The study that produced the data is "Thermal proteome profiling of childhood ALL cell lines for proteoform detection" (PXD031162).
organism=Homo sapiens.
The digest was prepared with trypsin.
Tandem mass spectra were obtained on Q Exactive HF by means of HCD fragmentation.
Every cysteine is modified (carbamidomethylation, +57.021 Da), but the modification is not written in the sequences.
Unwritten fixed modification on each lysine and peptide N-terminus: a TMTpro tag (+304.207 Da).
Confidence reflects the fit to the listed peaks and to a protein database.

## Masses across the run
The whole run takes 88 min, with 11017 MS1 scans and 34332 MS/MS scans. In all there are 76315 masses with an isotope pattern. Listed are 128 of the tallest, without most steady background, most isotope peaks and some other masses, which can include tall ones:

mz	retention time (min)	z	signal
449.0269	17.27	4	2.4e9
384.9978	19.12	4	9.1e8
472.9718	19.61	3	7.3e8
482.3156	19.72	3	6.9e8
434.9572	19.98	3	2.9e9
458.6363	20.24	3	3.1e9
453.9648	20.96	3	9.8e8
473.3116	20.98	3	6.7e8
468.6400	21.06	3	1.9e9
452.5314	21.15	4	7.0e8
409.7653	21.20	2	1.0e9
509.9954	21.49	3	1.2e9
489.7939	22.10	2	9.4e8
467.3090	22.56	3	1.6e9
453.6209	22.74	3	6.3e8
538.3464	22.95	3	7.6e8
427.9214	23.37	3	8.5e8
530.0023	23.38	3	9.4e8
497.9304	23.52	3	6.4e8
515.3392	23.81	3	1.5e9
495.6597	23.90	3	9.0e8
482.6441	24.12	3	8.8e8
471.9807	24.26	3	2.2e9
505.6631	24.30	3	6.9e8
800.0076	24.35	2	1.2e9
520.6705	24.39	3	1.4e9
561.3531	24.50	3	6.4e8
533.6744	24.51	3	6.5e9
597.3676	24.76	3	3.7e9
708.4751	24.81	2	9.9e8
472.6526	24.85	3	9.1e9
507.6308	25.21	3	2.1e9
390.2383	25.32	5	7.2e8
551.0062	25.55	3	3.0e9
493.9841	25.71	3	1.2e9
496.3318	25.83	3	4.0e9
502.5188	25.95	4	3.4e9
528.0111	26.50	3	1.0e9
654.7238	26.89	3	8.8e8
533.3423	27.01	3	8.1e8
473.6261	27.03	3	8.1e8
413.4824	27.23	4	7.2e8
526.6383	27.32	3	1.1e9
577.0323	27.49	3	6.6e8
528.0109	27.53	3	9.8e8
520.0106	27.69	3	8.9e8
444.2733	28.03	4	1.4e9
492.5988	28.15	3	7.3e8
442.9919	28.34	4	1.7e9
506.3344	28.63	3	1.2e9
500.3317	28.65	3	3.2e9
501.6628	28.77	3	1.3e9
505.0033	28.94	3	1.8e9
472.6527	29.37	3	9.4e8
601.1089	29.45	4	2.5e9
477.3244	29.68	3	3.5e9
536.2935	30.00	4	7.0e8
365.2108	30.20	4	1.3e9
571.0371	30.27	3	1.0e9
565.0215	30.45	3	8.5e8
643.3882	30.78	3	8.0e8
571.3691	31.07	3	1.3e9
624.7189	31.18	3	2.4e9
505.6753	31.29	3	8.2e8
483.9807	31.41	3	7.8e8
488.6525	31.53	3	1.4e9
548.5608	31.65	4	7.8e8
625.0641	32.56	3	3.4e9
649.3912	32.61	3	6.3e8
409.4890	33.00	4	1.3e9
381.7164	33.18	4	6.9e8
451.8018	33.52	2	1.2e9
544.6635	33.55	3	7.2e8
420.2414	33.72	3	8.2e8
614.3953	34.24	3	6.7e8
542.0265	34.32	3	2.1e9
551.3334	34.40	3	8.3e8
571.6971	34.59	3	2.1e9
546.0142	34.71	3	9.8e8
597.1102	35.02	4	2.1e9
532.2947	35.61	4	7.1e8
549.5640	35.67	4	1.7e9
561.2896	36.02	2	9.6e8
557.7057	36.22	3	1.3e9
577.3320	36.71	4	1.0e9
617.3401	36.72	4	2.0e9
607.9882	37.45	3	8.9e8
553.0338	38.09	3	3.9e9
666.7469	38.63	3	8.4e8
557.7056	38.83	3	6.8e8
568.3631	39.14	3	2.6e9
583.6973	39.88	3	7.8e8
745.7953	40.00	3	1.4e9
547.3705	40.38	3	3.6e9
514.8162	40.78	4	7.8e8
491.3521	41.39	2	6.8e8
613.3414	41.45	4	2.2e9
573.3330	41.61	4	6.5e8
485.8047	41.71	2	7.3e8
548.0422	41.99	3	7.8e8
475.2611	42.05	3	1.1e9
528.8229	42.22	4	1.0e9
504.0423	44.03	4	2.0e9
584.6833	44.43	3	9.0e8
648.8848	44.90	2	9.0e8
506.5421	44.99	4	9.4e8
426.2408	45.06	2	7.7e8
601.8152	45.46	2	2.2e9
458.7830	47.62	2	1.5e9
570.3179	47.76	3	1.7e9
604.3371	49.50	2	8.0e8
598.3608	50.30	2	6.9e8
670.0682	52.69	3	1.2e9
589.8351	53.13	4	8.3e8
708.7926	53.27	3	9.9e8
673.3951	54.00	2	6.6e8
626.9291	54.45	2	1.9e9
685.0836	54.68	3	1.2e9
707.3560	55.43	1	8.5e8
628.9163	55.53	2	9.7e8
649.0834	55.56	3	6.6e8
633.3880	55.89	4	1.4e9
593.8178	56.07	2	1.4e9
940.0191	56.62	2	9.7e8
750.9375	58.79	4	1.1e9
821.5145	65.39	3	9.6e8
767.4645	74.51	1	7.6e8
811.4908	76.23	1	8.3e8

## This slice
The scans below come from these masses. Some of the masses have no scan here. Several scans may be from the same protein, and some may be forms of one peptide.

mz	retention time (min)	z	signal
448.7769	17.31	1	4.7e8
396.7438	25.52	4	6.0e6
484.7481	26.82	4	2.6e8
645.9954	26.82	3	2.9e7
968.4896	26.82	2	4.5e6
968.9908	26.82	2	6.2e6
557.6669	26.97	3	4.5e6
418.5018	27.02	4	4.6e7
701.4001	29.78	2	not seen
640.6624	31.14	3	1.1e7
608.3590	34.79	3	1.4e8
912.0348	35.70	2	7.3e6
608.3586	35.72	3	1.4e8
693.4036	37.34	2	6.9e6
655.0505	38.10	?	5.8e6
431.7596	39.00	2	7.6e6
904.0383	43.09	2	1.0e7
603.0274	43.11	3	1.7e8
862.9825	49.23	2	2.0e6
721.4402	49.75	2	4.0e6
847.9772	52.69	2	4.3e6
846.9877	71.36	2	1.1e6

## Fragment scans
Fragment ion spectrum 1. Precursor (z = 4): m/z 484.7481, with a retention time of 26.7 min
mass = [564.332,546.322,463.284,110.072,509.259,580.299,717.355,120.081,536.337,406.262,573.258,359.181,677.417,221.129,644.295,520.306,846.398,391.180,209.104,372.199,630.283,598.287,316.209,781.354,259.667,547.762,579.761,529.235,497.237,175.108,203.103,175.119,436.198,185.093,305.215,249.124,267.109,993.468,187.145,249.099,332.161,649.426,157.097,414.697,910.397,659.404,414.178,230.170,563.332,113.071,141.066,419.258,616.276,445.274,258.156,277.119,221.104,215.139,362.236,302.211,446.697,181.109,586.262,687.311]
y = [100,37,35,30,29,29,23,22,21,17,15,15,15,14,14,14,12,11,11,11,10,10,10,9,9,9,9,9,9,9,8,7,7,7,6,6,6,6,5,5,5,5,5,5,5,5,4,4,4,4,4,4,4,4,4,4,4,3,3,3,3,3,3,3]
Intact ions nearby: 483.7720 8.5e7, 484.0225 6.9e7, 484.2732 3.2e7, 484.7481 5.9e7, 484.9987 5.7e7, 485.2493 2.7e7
Suggested sequence: TGTITTFEHAHNM(+15.99)R (99%)
Ions assigned:
imm. H 110.072
imm. F 120.081
int. TT-CO 175.108
y1+ 175.119
int. HA-CO 181.109
int. TT-H2O 185.093
int. TI-CO 187.145
int. TT 203.103
int. HA 209.104
int. TI 215.139
int. TF-CO 221.129
int. EH-H2O 249.099
int. TF 249.124
y2-CH4SO+ 258.156
int. EH 267.109
int. FE 277.119
whole tag 305.215
y6-CH4SO++ 359.181
y3-CH4SO+ 372.199
y6++ 391.180
b1+ 406.262
int. FEH 414.178
y3+ 436.198
b2-H2O+ 445.274
y7-H2O++ 446.697
b2+ 463.284
y8-CH4SO++ 497.237
y4-CH4SO+ 509.259
y8++ 529.235
a3+ 536.337
b3-H2O+ 546.322
y9-CH4SO++ 547.762
b3+ 564.332
y4+ 573.258
y9++ 579.761
y5-CH4SO+ 580.299
y10-CH4SO++ 598.287
y10++ 630.283
y5+ 644.295
a4+ 649.426
b4-H2O+ 659.404
b4+ 677.417
y6-CH4SO+ 717.355
y6+ 781.354
y7-CH4SO+ 846.398
y7+ 910.397
y8-CH4SO+ 993.468

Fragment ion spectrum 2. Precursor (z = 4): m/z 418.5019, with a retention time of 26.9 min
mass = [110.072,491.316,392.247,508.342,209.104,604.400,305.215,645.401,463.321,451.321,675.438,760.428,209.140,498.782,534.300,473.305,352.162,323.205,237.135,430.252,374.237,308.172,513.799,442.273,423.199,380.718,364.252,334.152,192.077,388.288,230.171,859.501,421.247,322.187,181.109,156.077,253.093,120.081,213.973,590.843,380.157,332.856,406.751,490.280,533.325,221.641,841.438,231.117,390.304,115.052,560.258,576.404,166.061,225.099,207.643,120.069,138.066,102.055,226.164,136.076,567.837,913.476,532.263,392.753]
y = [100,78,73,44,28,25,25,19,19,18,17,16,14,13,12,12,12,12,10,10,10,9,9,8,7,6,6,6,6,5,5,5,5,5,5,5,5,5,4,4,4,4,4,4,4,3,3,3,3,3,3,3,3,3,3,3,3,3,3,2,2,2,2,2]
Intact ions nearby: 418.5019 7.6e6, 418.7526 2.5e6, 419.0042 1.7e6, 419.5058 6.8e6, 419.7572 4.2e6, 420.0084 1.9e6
Suggested sequence: SVIAHVDHGK (99%)
Ions assigned:
imm. H 110.072
int. AH-CO 181.109
int. AH 209.104
int. HV-CO 209.140
int. DH-CO 225.099
y1++ 226.164
int. HV 237.135
int. DH 253.093
whole tag 305.215
int. AHV 308.172
int. IAH 322.187
y3++ 323.205
y6+++ 332.856
int. HVD 352.162
a1+ 364.252
y4++ 380.718
b1+ 392.247
b5++ 406.751
y5-H2O++ 421.247
int. AHVD 423.199
y5++ 430.252
y1+ 451.321
a2+ 463.321
b2-H2O+ 473.305
b2+ 491.316
y6++ 498.782
y2+ 508.342
b7++ 513.799
y7++ 534.300
a3+ 576.404
y8++ 590.843
b3+ 604.400
y3+ 645.401
b4+ 675.438
y4+ 760.428
y5+ 859.501

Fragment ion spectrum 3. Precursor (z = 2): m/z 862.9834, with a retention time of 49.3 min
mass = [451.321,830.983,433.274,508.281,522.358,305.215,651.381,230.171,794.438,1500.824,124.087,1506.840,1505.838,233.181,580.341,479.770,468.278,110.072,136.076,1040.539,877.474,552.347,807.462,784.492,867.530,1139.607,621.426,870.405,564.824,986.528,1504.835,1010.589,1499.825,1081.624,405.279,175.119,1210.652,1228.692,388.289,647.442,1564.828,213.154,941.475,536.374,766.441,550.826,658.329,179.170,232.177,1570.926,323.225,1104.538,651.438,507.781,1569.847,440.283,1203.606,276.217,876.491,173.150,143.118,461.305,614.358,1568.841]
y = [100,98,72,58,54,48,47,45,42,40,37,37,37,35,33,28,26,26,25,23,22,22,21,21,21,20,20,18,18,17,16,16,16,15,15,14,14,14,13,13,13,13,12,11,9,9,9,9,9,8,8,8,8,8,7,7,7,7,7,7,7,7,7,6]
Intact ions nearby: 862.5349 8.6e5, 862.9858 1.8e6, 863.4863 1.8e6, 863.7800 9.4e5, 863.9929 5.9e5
Suggested sequence: QFAE(+14.02)M(+15.99)YVAK (90%)
Ions assigned:
imm. Y 136.076
whole tag 305.215
a1+ 405.279
b1+ 433.274
y1+ 451.321
y2+ 522.358
a2+ 552.347
b2+ 580.341
y3+ 621.426
b3+ 651.381
a4+ 766.441
y4+ 784.492
b4+ 794.438
precursor-CH4SO++ 830.983
y5-CH4SO+ 867.530
b5-CH4SO+ 877.474
b5+ 941.475
y6-CH4SO+ 1010.589
b6-CH4SO+ 1040.539
y7-CH4SO+ 1081.624
b6+ 1104.538
b7-CH4SO+ 1139.607
b7+ 1203.606
b8-CH4SO+ 1210.652
y8-CH4SO+ 1228.692

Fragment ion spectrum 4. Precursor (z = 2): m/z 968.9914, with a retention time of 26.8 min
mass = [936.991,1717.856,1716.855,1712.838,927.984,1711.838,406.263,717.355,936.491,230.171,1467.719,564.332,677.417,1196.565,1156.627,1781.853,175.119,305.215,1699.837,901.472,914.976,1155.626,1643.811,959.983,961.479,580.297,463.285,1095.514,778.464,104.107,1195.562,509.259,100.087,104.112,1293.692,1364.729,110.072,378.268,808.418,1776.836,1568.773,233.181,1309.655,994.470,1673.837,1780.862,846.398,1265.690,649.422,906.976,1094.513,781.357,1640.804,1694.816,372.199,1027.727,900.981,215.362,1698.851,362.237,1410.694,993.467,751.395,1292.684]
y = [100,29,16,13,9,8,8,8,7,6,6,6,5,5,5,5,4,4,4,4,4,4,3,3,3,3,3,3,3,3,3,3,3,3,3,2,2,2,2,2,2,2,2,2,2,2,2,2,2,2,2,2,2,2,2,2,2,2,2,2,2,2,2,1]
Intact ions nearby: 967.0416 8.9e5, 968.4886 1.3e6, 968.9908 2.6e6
Suggested sequence: TGTITTFEHAHNM(+15.99)R as its M+1 isotope (90%)
Ions assigned:
imm. H 110.072
y1+ 175.119
whole tag 305.215
y3-CH4SO+ 372.199
a1+ 378.268
b1+ 406.263
b2+ 463.285
y4-CH4SO+ 509.259
b3+ 564.332
y5-CH4SO+ 580.297
a4+ 649.422
b4+ 677.417
y6-CH4SO+ 717.355
b5+ 778.464
y6+ 781.357
y7-CH4SO+ 846.398
precursor-CH4SO++ 936.491
precursor-CH4SO++ isotope 936.991
precursor-NH3++ 959.983
y8-CH4SO+ 993.467
y8-CH4SO+ isotope 994.470
y9-CH4SO+ 1094.513
y9-CH4SO+ isotope 1095.514
b8+ 1155.626
b8+ isotope 1156.627
y10-CH4SO+ 1195.562
y10-CH4SO+ isotope 1196.565
b9+ 1292.684
b9+ isotope 1293.692

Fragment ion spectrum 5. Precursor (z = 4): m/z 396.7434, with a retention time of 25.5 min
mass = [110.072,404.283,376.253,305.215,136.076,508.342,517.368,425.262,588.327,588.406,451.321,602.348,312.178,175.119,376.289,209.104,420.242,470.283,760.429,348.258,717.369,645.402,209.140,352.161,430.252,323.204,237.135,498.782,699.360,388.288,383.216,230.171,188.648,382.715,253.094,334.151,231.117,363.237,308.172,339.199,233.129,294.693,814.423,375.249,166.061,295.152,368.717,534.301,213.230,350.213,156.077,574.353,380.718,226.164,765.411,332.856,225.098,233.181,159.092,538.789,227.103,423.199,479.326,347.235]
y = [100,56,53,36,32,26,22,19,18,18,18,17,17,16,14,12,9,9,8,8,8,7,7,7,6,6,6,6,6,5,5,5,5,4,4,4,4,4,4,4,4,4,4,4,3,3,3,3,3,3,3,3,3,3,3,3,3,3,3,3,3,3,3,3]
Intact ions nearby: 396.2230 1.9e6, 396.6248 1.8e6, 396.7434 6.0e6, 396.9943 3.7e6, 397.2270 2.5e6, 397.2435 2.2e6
Relative to scan 2, this peptide measures about 87.03 Da lighter. Recurring here: scan 2's y3+, y3++, y4+, y4++, y5++, y6++, y6+++ and y7++. Shifted by that mass, divided by the ion's charge: scan 2's b2+ to 404.283 (b1+ here), b3+ to 517.368 (b2+ here), b4+ to 588.406 (b3+ here), b5++ to 363.237 (b4++ here), b7++ to 470.283 (b6++ here).
Suggested sequence: VIAHVDHGK (70%); or VLAHVDHGK (30%)
Ions assigned under the best match:
imm. H 110.072
int. AH 209.104
int. HV-CO 209.140
int. DH-CO 225.098
y1++ 226.164
int. HV 237.135
int. DH 253.094
whole tag 305.215
int. AHV 308.172
y3++ 323.204
y6+++ 332.856
int. HVD 352.161
b4++ 363.237
a1+ 376.289
y4++ 380.718
b1+ 404.283
int. AHVD 423.199
y5++ 430.252
y1+ 451.321
b6++ 470.283
y6++ 498.782
y2+ 508.342
b2+ 517.368
y7++ 534.301
b3+ 588.406
y3+ 645.402
y4+ 760.429

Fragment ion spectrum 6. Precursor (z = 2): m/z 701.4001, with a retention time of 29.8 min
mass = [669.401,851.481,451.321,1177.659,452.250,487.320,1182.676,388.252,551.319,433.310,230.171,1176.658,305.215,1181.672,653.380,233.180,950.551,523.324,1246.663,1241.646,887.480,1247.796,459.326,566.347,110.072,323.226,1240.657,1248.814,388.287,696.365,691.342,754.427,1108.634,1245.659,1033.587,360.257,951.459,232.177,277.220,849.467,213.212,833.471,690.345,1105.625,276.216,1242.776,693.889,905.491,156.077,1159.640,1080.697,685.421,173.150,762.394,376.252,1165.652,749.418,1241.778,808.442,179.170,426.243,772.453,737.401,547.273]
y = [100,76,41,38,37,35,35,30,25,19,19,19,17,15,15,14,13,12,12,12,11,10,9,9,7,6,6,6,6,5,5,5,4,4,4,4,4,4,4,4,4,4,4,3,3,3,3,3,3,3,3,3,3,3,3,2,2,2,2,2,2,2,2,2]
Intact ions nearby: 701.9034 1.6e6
Suggested sequence: M(+15.99)VPTSDK (99%)
Ions assigned:
whole tag 305.215
y5++ 426.243
y1-H2O+ 433.310
y1+ 451.321
b1+ 452.250
b2-CH4SO+ 487.320
a2+ 523.324
b2+ 551.319
y2+ 566.347
y3+ 653.380
precursor-CH4SO++ 669.401
b4-CH4SO+ 685.421
y4-NH3+ 737.401
b4+ 749.418
y4+ 754.427
b5-CH4SO+ 772.453
y5-H2O+ 833.471
y5+ 851.481
b6-CH4SO+ 887.480
y6+ 950.551

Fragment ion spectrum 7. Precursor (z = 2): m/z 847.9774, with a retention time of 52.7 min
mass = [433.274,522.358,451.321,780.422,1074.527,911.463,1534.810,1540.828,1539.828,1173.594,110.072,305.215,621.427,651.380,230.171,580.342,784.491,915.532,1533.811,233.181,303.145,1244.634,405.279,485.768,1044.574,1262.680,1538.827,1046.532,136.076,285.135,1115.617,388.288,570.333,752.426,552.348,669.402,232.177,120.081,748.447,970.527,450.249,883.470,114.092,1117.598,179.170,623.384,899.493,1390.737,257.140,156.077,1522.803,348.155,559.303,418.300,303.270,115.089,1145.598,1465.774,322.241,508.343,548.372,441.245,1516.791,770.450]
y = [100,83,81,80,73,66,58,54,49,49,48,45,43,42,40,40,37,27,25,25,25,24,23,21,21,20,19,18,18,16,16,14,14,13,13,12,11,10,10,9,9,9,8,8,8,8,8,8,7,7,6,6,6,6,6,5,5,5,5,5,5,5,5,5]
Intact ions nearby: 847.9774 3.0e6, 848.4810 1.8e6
Relative to scan 3, the neutral mass is about 30.01 Da lighter. The peaks in common include that scan's b1+, b2+, b3+, y1+, y2+, y3+ and y4+. Moved by the same mass: that scan's b5+ to 911.463, b6+ to 1074.527, b7+ to 1173.594.
Suggested sequence: QFAEMYVAK (99%)
Ions assigned:
imm. F 120.081
imm. Y 136.076
whole tag 305.215
int. FAE 348.155
a1+ 405.279
b1+ 433.274
y1+ 451.321
y2+ 522.358
a2+ 552.348
b2+ 580.342
y3+ 621.427
a3+ 623.384
b3+ 651.380
a4+ 752.426
b4+ 780.422
y4+ 784.491
a5+ 883.470
b5+ 911.463
y5+ 915.532
y6+ 1044.574
a6+ 1046.532
b6+ 1074.527
y7+ 1115.617
a7+ 1145.598
b7+ 1173.594
b8+ 1244.634
y8+ 1262.680

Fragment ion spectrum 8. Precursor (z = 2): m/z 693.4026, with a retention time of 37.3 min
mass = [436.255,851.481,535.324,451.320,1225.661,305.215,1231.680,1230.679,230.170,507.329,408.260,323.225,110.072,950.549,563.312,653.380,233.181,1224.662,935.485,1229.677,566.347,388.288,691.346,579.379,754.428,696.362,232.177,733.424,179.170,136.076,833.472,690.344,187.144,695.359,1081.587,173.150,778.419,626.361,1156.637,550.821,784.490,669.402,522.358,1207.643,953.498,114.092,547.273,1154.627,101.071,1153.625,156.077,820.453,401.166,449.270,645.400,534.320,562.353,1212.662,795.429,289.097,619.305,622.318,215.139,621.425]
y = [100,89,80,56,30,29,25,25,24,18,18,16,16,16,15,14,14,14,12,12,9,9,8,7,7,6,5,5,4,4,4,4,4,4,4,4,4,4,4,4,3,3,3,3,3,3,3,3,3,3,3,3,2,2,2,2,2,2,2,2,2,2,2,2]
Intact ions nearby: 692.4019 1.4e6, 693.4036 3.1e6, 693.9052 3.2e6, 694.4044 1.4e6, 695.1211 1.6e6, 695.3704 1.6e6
Relative to scan 6, this peptide measures about 15.99 Da lighter. Recurring here: scan 6's y1+, y2+, y3+, y4+, y5+ and y6+. Moved by the same mass: scan 6's b1+ to 436.255, b2+ to 535.324, b4+ to 733.424.
Suggested sequence: MVPTSDK (99%)
Ions assigned:
whole tag 305.215
int. PTSD 401.166
a1+ 408.260
b1+ 436.255
y1+ 451.320
a2+ 507.329
b2+ 535.324
y2+ 566.347
y3+ 653.380
b4+ 733.424
y4+ 754.428
b5+ 820.453
y5-H2O+ 833.472
y5+ 851.481
b6+ 935.485
y6+ 950.549

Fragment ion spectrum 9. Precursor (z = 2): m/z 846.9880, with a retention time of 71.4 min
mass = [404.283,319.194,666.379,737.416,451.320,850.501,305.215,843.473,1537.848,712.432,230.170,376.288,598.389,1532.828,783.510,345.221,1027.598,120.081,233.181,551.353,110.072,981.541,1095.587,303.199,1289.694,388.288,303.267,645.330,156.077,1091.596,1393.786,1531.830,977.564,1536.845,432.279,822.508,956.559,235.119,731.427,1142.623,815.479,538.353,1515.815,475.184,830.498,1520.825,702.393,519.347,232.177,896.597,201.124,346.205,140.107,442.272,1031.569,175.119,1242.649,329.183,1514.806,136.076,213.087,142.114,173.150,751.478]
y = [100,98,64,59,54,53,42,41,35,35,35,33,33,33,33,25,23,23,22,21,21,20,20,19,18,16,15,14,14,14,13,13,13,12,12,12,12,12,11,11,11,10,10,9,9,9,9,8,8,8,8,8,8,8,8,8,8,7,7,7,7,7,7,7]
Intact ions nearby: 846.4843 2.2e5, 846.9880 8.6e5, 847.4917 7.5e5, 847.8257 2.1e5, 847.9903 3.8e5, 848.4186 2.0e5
Suggested sequence: VFDAIMNFK (99%)
Ions assigned:
imm. F 120.081
whole tag 305.215
a1+ 376.288
b1+ 404.283
y1+ 451.320
b2+ 551.353
y2+ 598.389
b3+ 666.379
y3+ 712.432
b4+ 737.416
a5+ 822.508
y4+ 843.473
b5+ 850.501
y5+ 956.559
b6+ 981.541
y6+ 1027.598
b7+ 1095.587
y7+ 1142.623
b8+ 1242.649
y8+ 1289.694

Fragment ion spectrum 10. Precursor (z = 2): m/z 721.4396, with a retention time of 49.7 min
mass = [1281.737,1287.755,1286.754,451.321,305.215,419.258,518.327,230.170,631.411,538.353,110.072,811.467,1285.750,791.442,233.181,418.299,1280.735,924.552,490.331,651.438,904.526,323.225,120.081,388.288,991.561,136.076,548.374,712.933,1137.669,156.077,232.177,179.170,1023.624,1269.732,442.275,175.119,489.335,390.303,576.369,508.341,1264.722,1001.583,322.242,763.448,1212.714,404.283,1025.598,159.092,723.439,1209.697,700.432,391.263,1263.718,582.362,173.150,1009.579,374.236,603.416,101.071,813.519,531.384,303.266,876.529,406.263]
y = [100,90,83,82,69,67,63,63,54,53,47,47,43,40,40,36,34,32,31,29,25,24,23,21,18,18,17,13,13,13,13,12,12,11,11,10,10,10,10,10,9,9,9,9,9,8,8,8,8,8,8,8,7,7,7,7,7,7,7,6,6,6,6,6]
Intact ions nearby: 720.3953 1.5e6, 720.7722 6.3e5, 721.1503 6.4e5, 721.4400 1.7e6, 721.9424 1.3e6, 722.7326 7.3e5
Suggested sequence: NVLCLSK (99%)
Ions assigned:
whole tag 305.215
a1+ 391.263
b1+ 419.258
y1+ 451.321
a2+ 490.331
b2+ 518.327
y2+ 538.353
a3+ 603.416
b3+ 631.411
y3+ 651.438
precursor-NH3++ 712.933
a4+ 763.448
b4+ 791.442
y4+ 811.467
a5+ 876.529
b5+ 904.526
y5+ 924.552
b6+ 991.561
y6+ 1023.624

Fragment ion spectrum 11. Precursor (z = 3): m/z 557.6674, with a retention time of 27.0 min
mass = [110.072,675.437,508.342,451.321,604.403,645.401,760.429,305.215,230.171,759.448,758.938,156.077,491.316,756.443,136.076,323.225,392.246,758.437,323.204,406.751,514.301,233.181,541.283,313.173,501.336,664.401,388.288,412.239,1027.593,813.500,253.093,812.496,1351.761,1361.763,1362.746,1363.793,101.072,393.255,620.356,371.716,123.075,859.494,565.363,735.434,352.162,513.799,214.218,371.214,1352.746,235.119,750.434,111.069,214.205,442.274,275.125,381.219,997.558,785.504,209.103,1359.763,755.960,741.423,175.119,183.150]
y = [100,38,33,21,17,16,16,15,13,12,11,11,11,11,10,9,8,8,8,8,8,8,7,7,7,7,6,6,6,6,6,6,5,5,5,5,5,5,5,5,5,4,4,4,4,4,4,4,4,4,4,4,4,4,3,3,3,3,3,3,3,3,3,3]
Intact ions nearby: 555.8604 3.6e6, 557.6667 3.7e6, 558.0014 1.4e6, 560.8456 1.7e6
Same neutral mass as scan 2, at another charge and at about the same time. Shared peaks include that scan's b5++, b7++, y1+, y2+, y3+, y3++, y4+ and y5+.
Suggested sequence: SVIAHVDHGK (99%)
Ions assigned:
imm. H 110.072
int. AH 209.103
int. DH 253.093
whole tag 305.215
y3++ 323.204
int. HVD 352.162
y4-H2O++ 371.716
b1+ 392.246
b5++ 406.751
y1+ 451.321
b2+ 491.316
y2+ 508.342
b7++ 513.799
b3+ 604.403
y3+ 645.401
b4+ 675.437
y4+ 760.429
b5+ 812.496
y5+ 859.494

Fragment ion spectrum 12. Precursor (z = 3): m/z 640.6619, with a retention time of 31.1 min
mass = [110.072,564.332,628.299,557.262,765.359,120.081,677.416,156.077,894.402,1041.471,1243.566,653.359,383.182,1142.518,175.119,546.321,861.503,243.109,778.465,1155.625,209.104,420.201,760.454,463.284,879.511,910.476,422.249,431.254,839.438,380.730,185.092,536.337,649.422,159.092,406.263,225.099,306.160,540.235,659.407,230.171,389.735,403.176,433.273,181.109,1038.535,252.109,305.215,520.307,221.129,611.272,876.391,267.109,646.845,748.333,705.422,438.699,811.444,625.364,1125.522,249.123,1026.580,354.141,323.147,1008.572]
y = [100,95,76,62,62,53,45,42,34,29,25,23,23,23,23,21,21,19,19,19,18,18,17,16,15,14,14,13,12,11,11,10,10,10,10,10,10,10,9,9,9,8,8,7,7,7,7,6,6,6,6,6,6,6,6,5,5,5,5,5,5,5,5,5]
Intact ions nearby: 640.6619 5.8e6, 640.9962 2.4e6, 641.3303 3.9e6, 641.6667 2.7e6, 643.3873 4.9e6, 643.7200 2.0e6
Relative to scan 1, the neutral mass is about 16.00 Da lighter. Recurring here: that scan's b1+, b2+, b3+, b4+ and y1+. Moved by the same mass, divided by the ion's charge: that scan's y3+ to 420.201, y4+ to 557.262, y5+ to 628.299, y6+ to 765.359, y6++ to 383.182.
Suggested sequence: TGTITTFEHAHNMR (99%)
Ions assigned:
imm. H 110.072
imm. F 120.081
y1+ 175.119
int. HA-CO 181.109
int. HA 209.104
int. TF-CO 221.129
int. TF 249.123
int. HN 252.109
int. EH 267.109
whole tag 305.215
y2+ 306.160
int. AHN 323.147
y6++ 383.182
y3-NH3+ 403.176
b1+ 406.263
y3+ 420.201
y7-H2O++ 438.699
b2+ 463.284
a3+ 536.337
y4-NH3+ 540.235
b3-H2O+ 546.321
y4+ 557.262
b3+ 564.332
y5-NH3+ 611.272
y5+ 628.299
b9++ 646.845
a4+ 649.422
b4-H2O+ 659.407
b4+ 677.416
y6-NH3+ 748.333
b5-H2O+ 760.454
y6+ 765.359
b5+ 778.465
b6-H2O+ 861.503
y7-H2O+ 876.391
b6+ 879.511
y7+ 894.402
b7-H2O+ 1008.572
b7+ 1026.580
y8+ 1041.471
y9+ 1142.518
b8+ 1155.625
y10+ 1243.566

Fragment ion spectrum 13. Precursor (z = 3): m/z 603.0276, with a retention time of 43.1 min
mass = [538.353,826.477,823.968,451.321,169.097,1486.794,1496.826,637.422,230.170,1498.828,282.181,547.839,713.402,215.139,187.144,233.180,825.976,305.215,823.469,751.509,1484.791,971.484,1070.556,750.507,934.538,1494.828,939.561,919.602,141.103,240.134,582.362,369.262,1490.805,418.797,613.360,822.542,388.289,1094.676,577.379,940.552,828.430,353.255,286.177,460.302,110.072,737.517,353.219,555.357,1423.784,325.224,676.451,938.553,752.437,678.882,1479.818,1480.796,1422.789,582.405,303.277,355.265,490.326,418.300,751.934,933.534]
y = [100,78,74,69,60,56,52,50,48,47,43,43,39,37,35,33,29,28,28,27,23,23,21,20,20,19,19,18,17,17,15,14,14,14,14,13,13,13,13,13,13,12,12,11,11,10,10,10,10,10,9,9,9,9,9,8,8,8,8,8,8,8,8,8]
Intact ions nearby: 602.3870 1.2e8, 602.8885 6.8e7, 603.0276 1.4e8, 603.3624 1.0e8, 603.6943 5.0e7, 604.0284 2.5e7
Suggested sequence: KVE(+14.02)DMMK (90%)
Ions assigned:
whole tag 305.215
b1++ 369.262
b2++ 418.797
y1+ 451.321
b3++ 490.326
b4++ 547.839
y2+ 582.362
b5++ 613.360
b6++ 678.882
y3+ 713.402
b1+ 737.517
y4+ 828.430
y5+ 971.484
y6+ 1070.556
b4+ 1094.676

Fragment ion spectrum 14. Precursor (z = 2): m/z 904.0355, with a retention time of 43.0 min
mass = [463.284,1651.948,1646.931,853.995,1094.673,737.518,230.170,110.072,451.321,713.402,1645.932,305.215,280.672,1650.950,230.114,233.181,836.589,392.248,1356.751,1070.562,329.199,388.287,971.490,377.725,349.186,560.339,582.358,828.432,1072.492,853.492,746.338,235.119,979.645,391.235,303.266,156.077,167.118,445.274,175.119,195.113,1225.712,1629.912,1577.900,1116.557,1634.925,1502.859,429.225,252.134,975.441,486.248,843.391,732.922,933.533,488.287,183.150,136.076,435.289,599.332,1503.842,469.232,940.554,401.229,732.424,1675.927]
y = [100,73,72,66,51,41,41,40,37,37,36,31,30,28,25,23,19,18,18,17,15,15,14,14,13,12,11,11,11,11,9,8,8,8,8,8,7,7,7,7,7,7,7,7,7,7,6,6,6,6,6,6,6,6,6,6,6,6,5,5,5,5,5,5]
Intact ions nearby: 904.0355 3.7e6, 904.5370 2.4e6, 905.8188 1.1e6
The same neutral mass as scan 13, at another charge and at about the same time. Recurring here: that scan's b1+, b4+, y1+, y2+, y3+, y4+, y5+ and y6+.
Suggested sequence: KVE(+14.02)DMMK (90%)
Ions assigned:
whole tag 305.215
y1+ 451.321
y5++ 486.248
y2+ 582.358
y3+ 713.402
b1+ 737.518
y4+ 828.432
b2+ 836.589
y5+ 971.490
b3+ 979.645
y6+ 1070.562
b4+ 1094.673
b5+ 1225.712
b6+ 1356.751

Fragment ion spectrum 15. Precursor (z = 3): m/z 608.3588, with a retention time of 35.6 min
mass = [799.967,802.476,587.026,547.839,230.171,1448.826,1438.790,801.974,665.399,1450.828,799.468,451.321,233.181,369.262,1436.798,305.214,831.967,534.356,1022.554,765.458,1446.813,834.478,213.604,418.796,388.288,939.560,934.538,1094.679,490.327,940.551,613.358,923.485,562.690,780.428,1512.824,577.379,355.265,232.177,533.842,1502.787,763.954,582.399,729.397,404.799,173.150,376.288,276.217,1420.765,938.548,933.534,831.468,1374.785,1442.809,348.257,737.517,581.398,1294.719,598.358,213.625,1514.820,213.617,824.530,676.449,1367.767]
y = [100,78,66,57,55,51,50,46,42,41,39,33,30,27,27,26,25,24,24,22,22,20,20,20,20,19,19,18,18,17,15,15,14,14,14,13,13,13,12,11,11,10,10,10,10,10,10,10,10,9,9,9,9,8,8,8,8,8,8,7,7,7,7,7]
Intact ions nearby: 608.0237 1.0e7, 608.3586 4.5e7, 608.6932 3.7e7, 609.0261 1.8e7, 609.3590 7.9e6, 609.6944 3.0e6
Against scan 13, this peptide measures about 15.99 Da heavier. The peaks in common include scan 13's b1+, b1++, b2++, b3++, b4+, b4++, b5++ and y1+. Moved by the same mass: that scan's y2+ to 598.358, y3+ to 729.397.
Suggested sequence: KVE(+14.02)DMM(+15.99)K (85%); or another sequence or form (15%)
Ions assigned:
whole tag 305.214
b1++ 369.262
b2++ 418.796
y1+ 451.321
b3++ 490.327
y2-CH4SO+ 534.356
b4++ 547.839
precursor-CH4SO+++ 587.026
y2+ 598.358
b5++ 613.358
y3-CH4SO+ 665.399
y3+ 729.397
b1+ 737.517
y4-CH4SO+ 780.428
y5-CH4SO+ 923.485
y6-CH4SO+ 1022.554
b4+ 1094.679

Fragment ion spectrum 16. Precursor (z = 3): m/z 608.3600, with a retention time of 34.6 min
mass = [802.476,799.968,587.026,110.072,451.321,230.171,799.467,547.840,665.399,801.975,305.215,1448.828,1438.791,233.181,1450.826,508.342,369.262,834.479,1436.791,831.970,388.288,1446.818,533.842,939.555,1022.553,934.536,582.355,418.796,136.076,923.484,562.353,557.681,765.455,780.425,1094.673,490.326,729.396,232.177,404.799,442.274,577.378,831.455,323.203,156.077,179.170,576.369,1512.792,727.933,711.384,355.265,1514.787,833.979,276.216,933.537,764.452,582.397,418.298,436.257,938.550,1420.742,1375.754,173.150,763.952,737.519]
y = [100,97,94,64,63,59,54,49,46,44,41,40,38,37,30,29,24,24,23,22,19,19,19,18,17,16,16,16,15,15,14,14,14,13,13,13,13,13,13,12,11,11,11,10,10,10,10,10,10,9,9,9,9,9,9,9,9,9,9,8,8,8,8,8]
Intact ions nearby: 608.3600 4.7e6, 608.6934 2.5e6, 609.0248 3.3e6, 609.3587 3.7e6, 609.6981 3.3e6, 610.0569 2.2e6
Suggested sequence: KVE(+14.02)DM(+15.99)MK (35%); or another sequence or form (65%)
Ions assigned:
whole tag 305.215
b1++ 369.262
b2++ 418.796
y1+ 451.321
b3++ 490.326
b4++ 547.840
y2+ 582.355
precursor-CH4SO+++ 587.026
y3-CH4SO+ 665.399
y3-H2O+ 711.384
y3+ 729.396
b1+ 737.519
y4-CH4SO+ 780.425
y5-CH4SO+ 923.484
y6-CH4SO+ 1022.553
b4+ 1094.673

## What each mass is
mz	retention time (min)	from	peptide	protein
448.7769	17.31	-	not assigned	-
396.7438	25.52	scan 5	VIAHVDHGK (I or L uncertain)	EEF2 (or a close relative)
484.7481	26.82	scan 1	TGTITTFEHAHNM(+15.99)R	EEF2
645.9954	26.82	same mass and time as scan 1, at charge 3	TGTITTFEHAHNM(+15.99)R	EEF2
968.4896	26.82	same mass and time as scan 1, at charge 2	TGTITTFEHAHNM(+15.99)R	EEF2
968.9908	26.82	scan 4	TGTITTFEHAHNM(+15.99)R as its M+1 isotope	EEF2
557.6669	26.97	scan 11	SVIAHVDHGK	EEF2
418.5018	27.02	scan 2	SVIAHVDHGK	EEF2
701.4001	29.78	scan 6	M(+15.99)VPTSDK	EEF2
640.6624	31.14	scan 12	TGTITTFEHAHNMR	EEF2
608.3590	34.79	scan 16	KVE(+14.02)DM(+15.99)MK (only a guess)	EEF2, if the peptide is right
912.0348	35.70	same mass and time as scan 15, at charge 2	KVE(+14.02)DMM(+15.99)K	EEF2
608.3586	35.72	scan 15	KVE(+14.02)DMM(+15.99)K	EEF2
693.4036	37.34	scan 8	MVPTSDK	EEF2
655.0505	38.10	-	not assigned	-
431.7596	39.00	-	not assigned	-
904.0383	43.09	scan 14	KVE(+14.02)DMMK	EEF2
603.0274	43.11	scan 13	KVE(+14.02)DMMK	EEF2
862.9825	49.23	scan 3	QFAE(+14.02)M(+15.99)YVAK	EEF2
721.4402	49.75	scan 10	NVLCLSK	EEF2
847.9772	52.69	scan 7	QFAEMYVAK	EEF2
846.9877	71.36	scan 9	VFDAIMNFK	EEF2

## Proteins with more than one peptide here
- Scans 1, 2, 3, 4, 5, 6, 7, 8, 9, 10, 11, 12, 13, 14 and 15: 8 peptides of Elongation factor 2 (EEF2, P13639). These scans cover residues 23-32, 227-235, 252-258, 300-308, 401-407, 482-495 and 588-594 of its 858 residues. 1 of the peptides could also come from a close relative. Scan 16 may belong here too.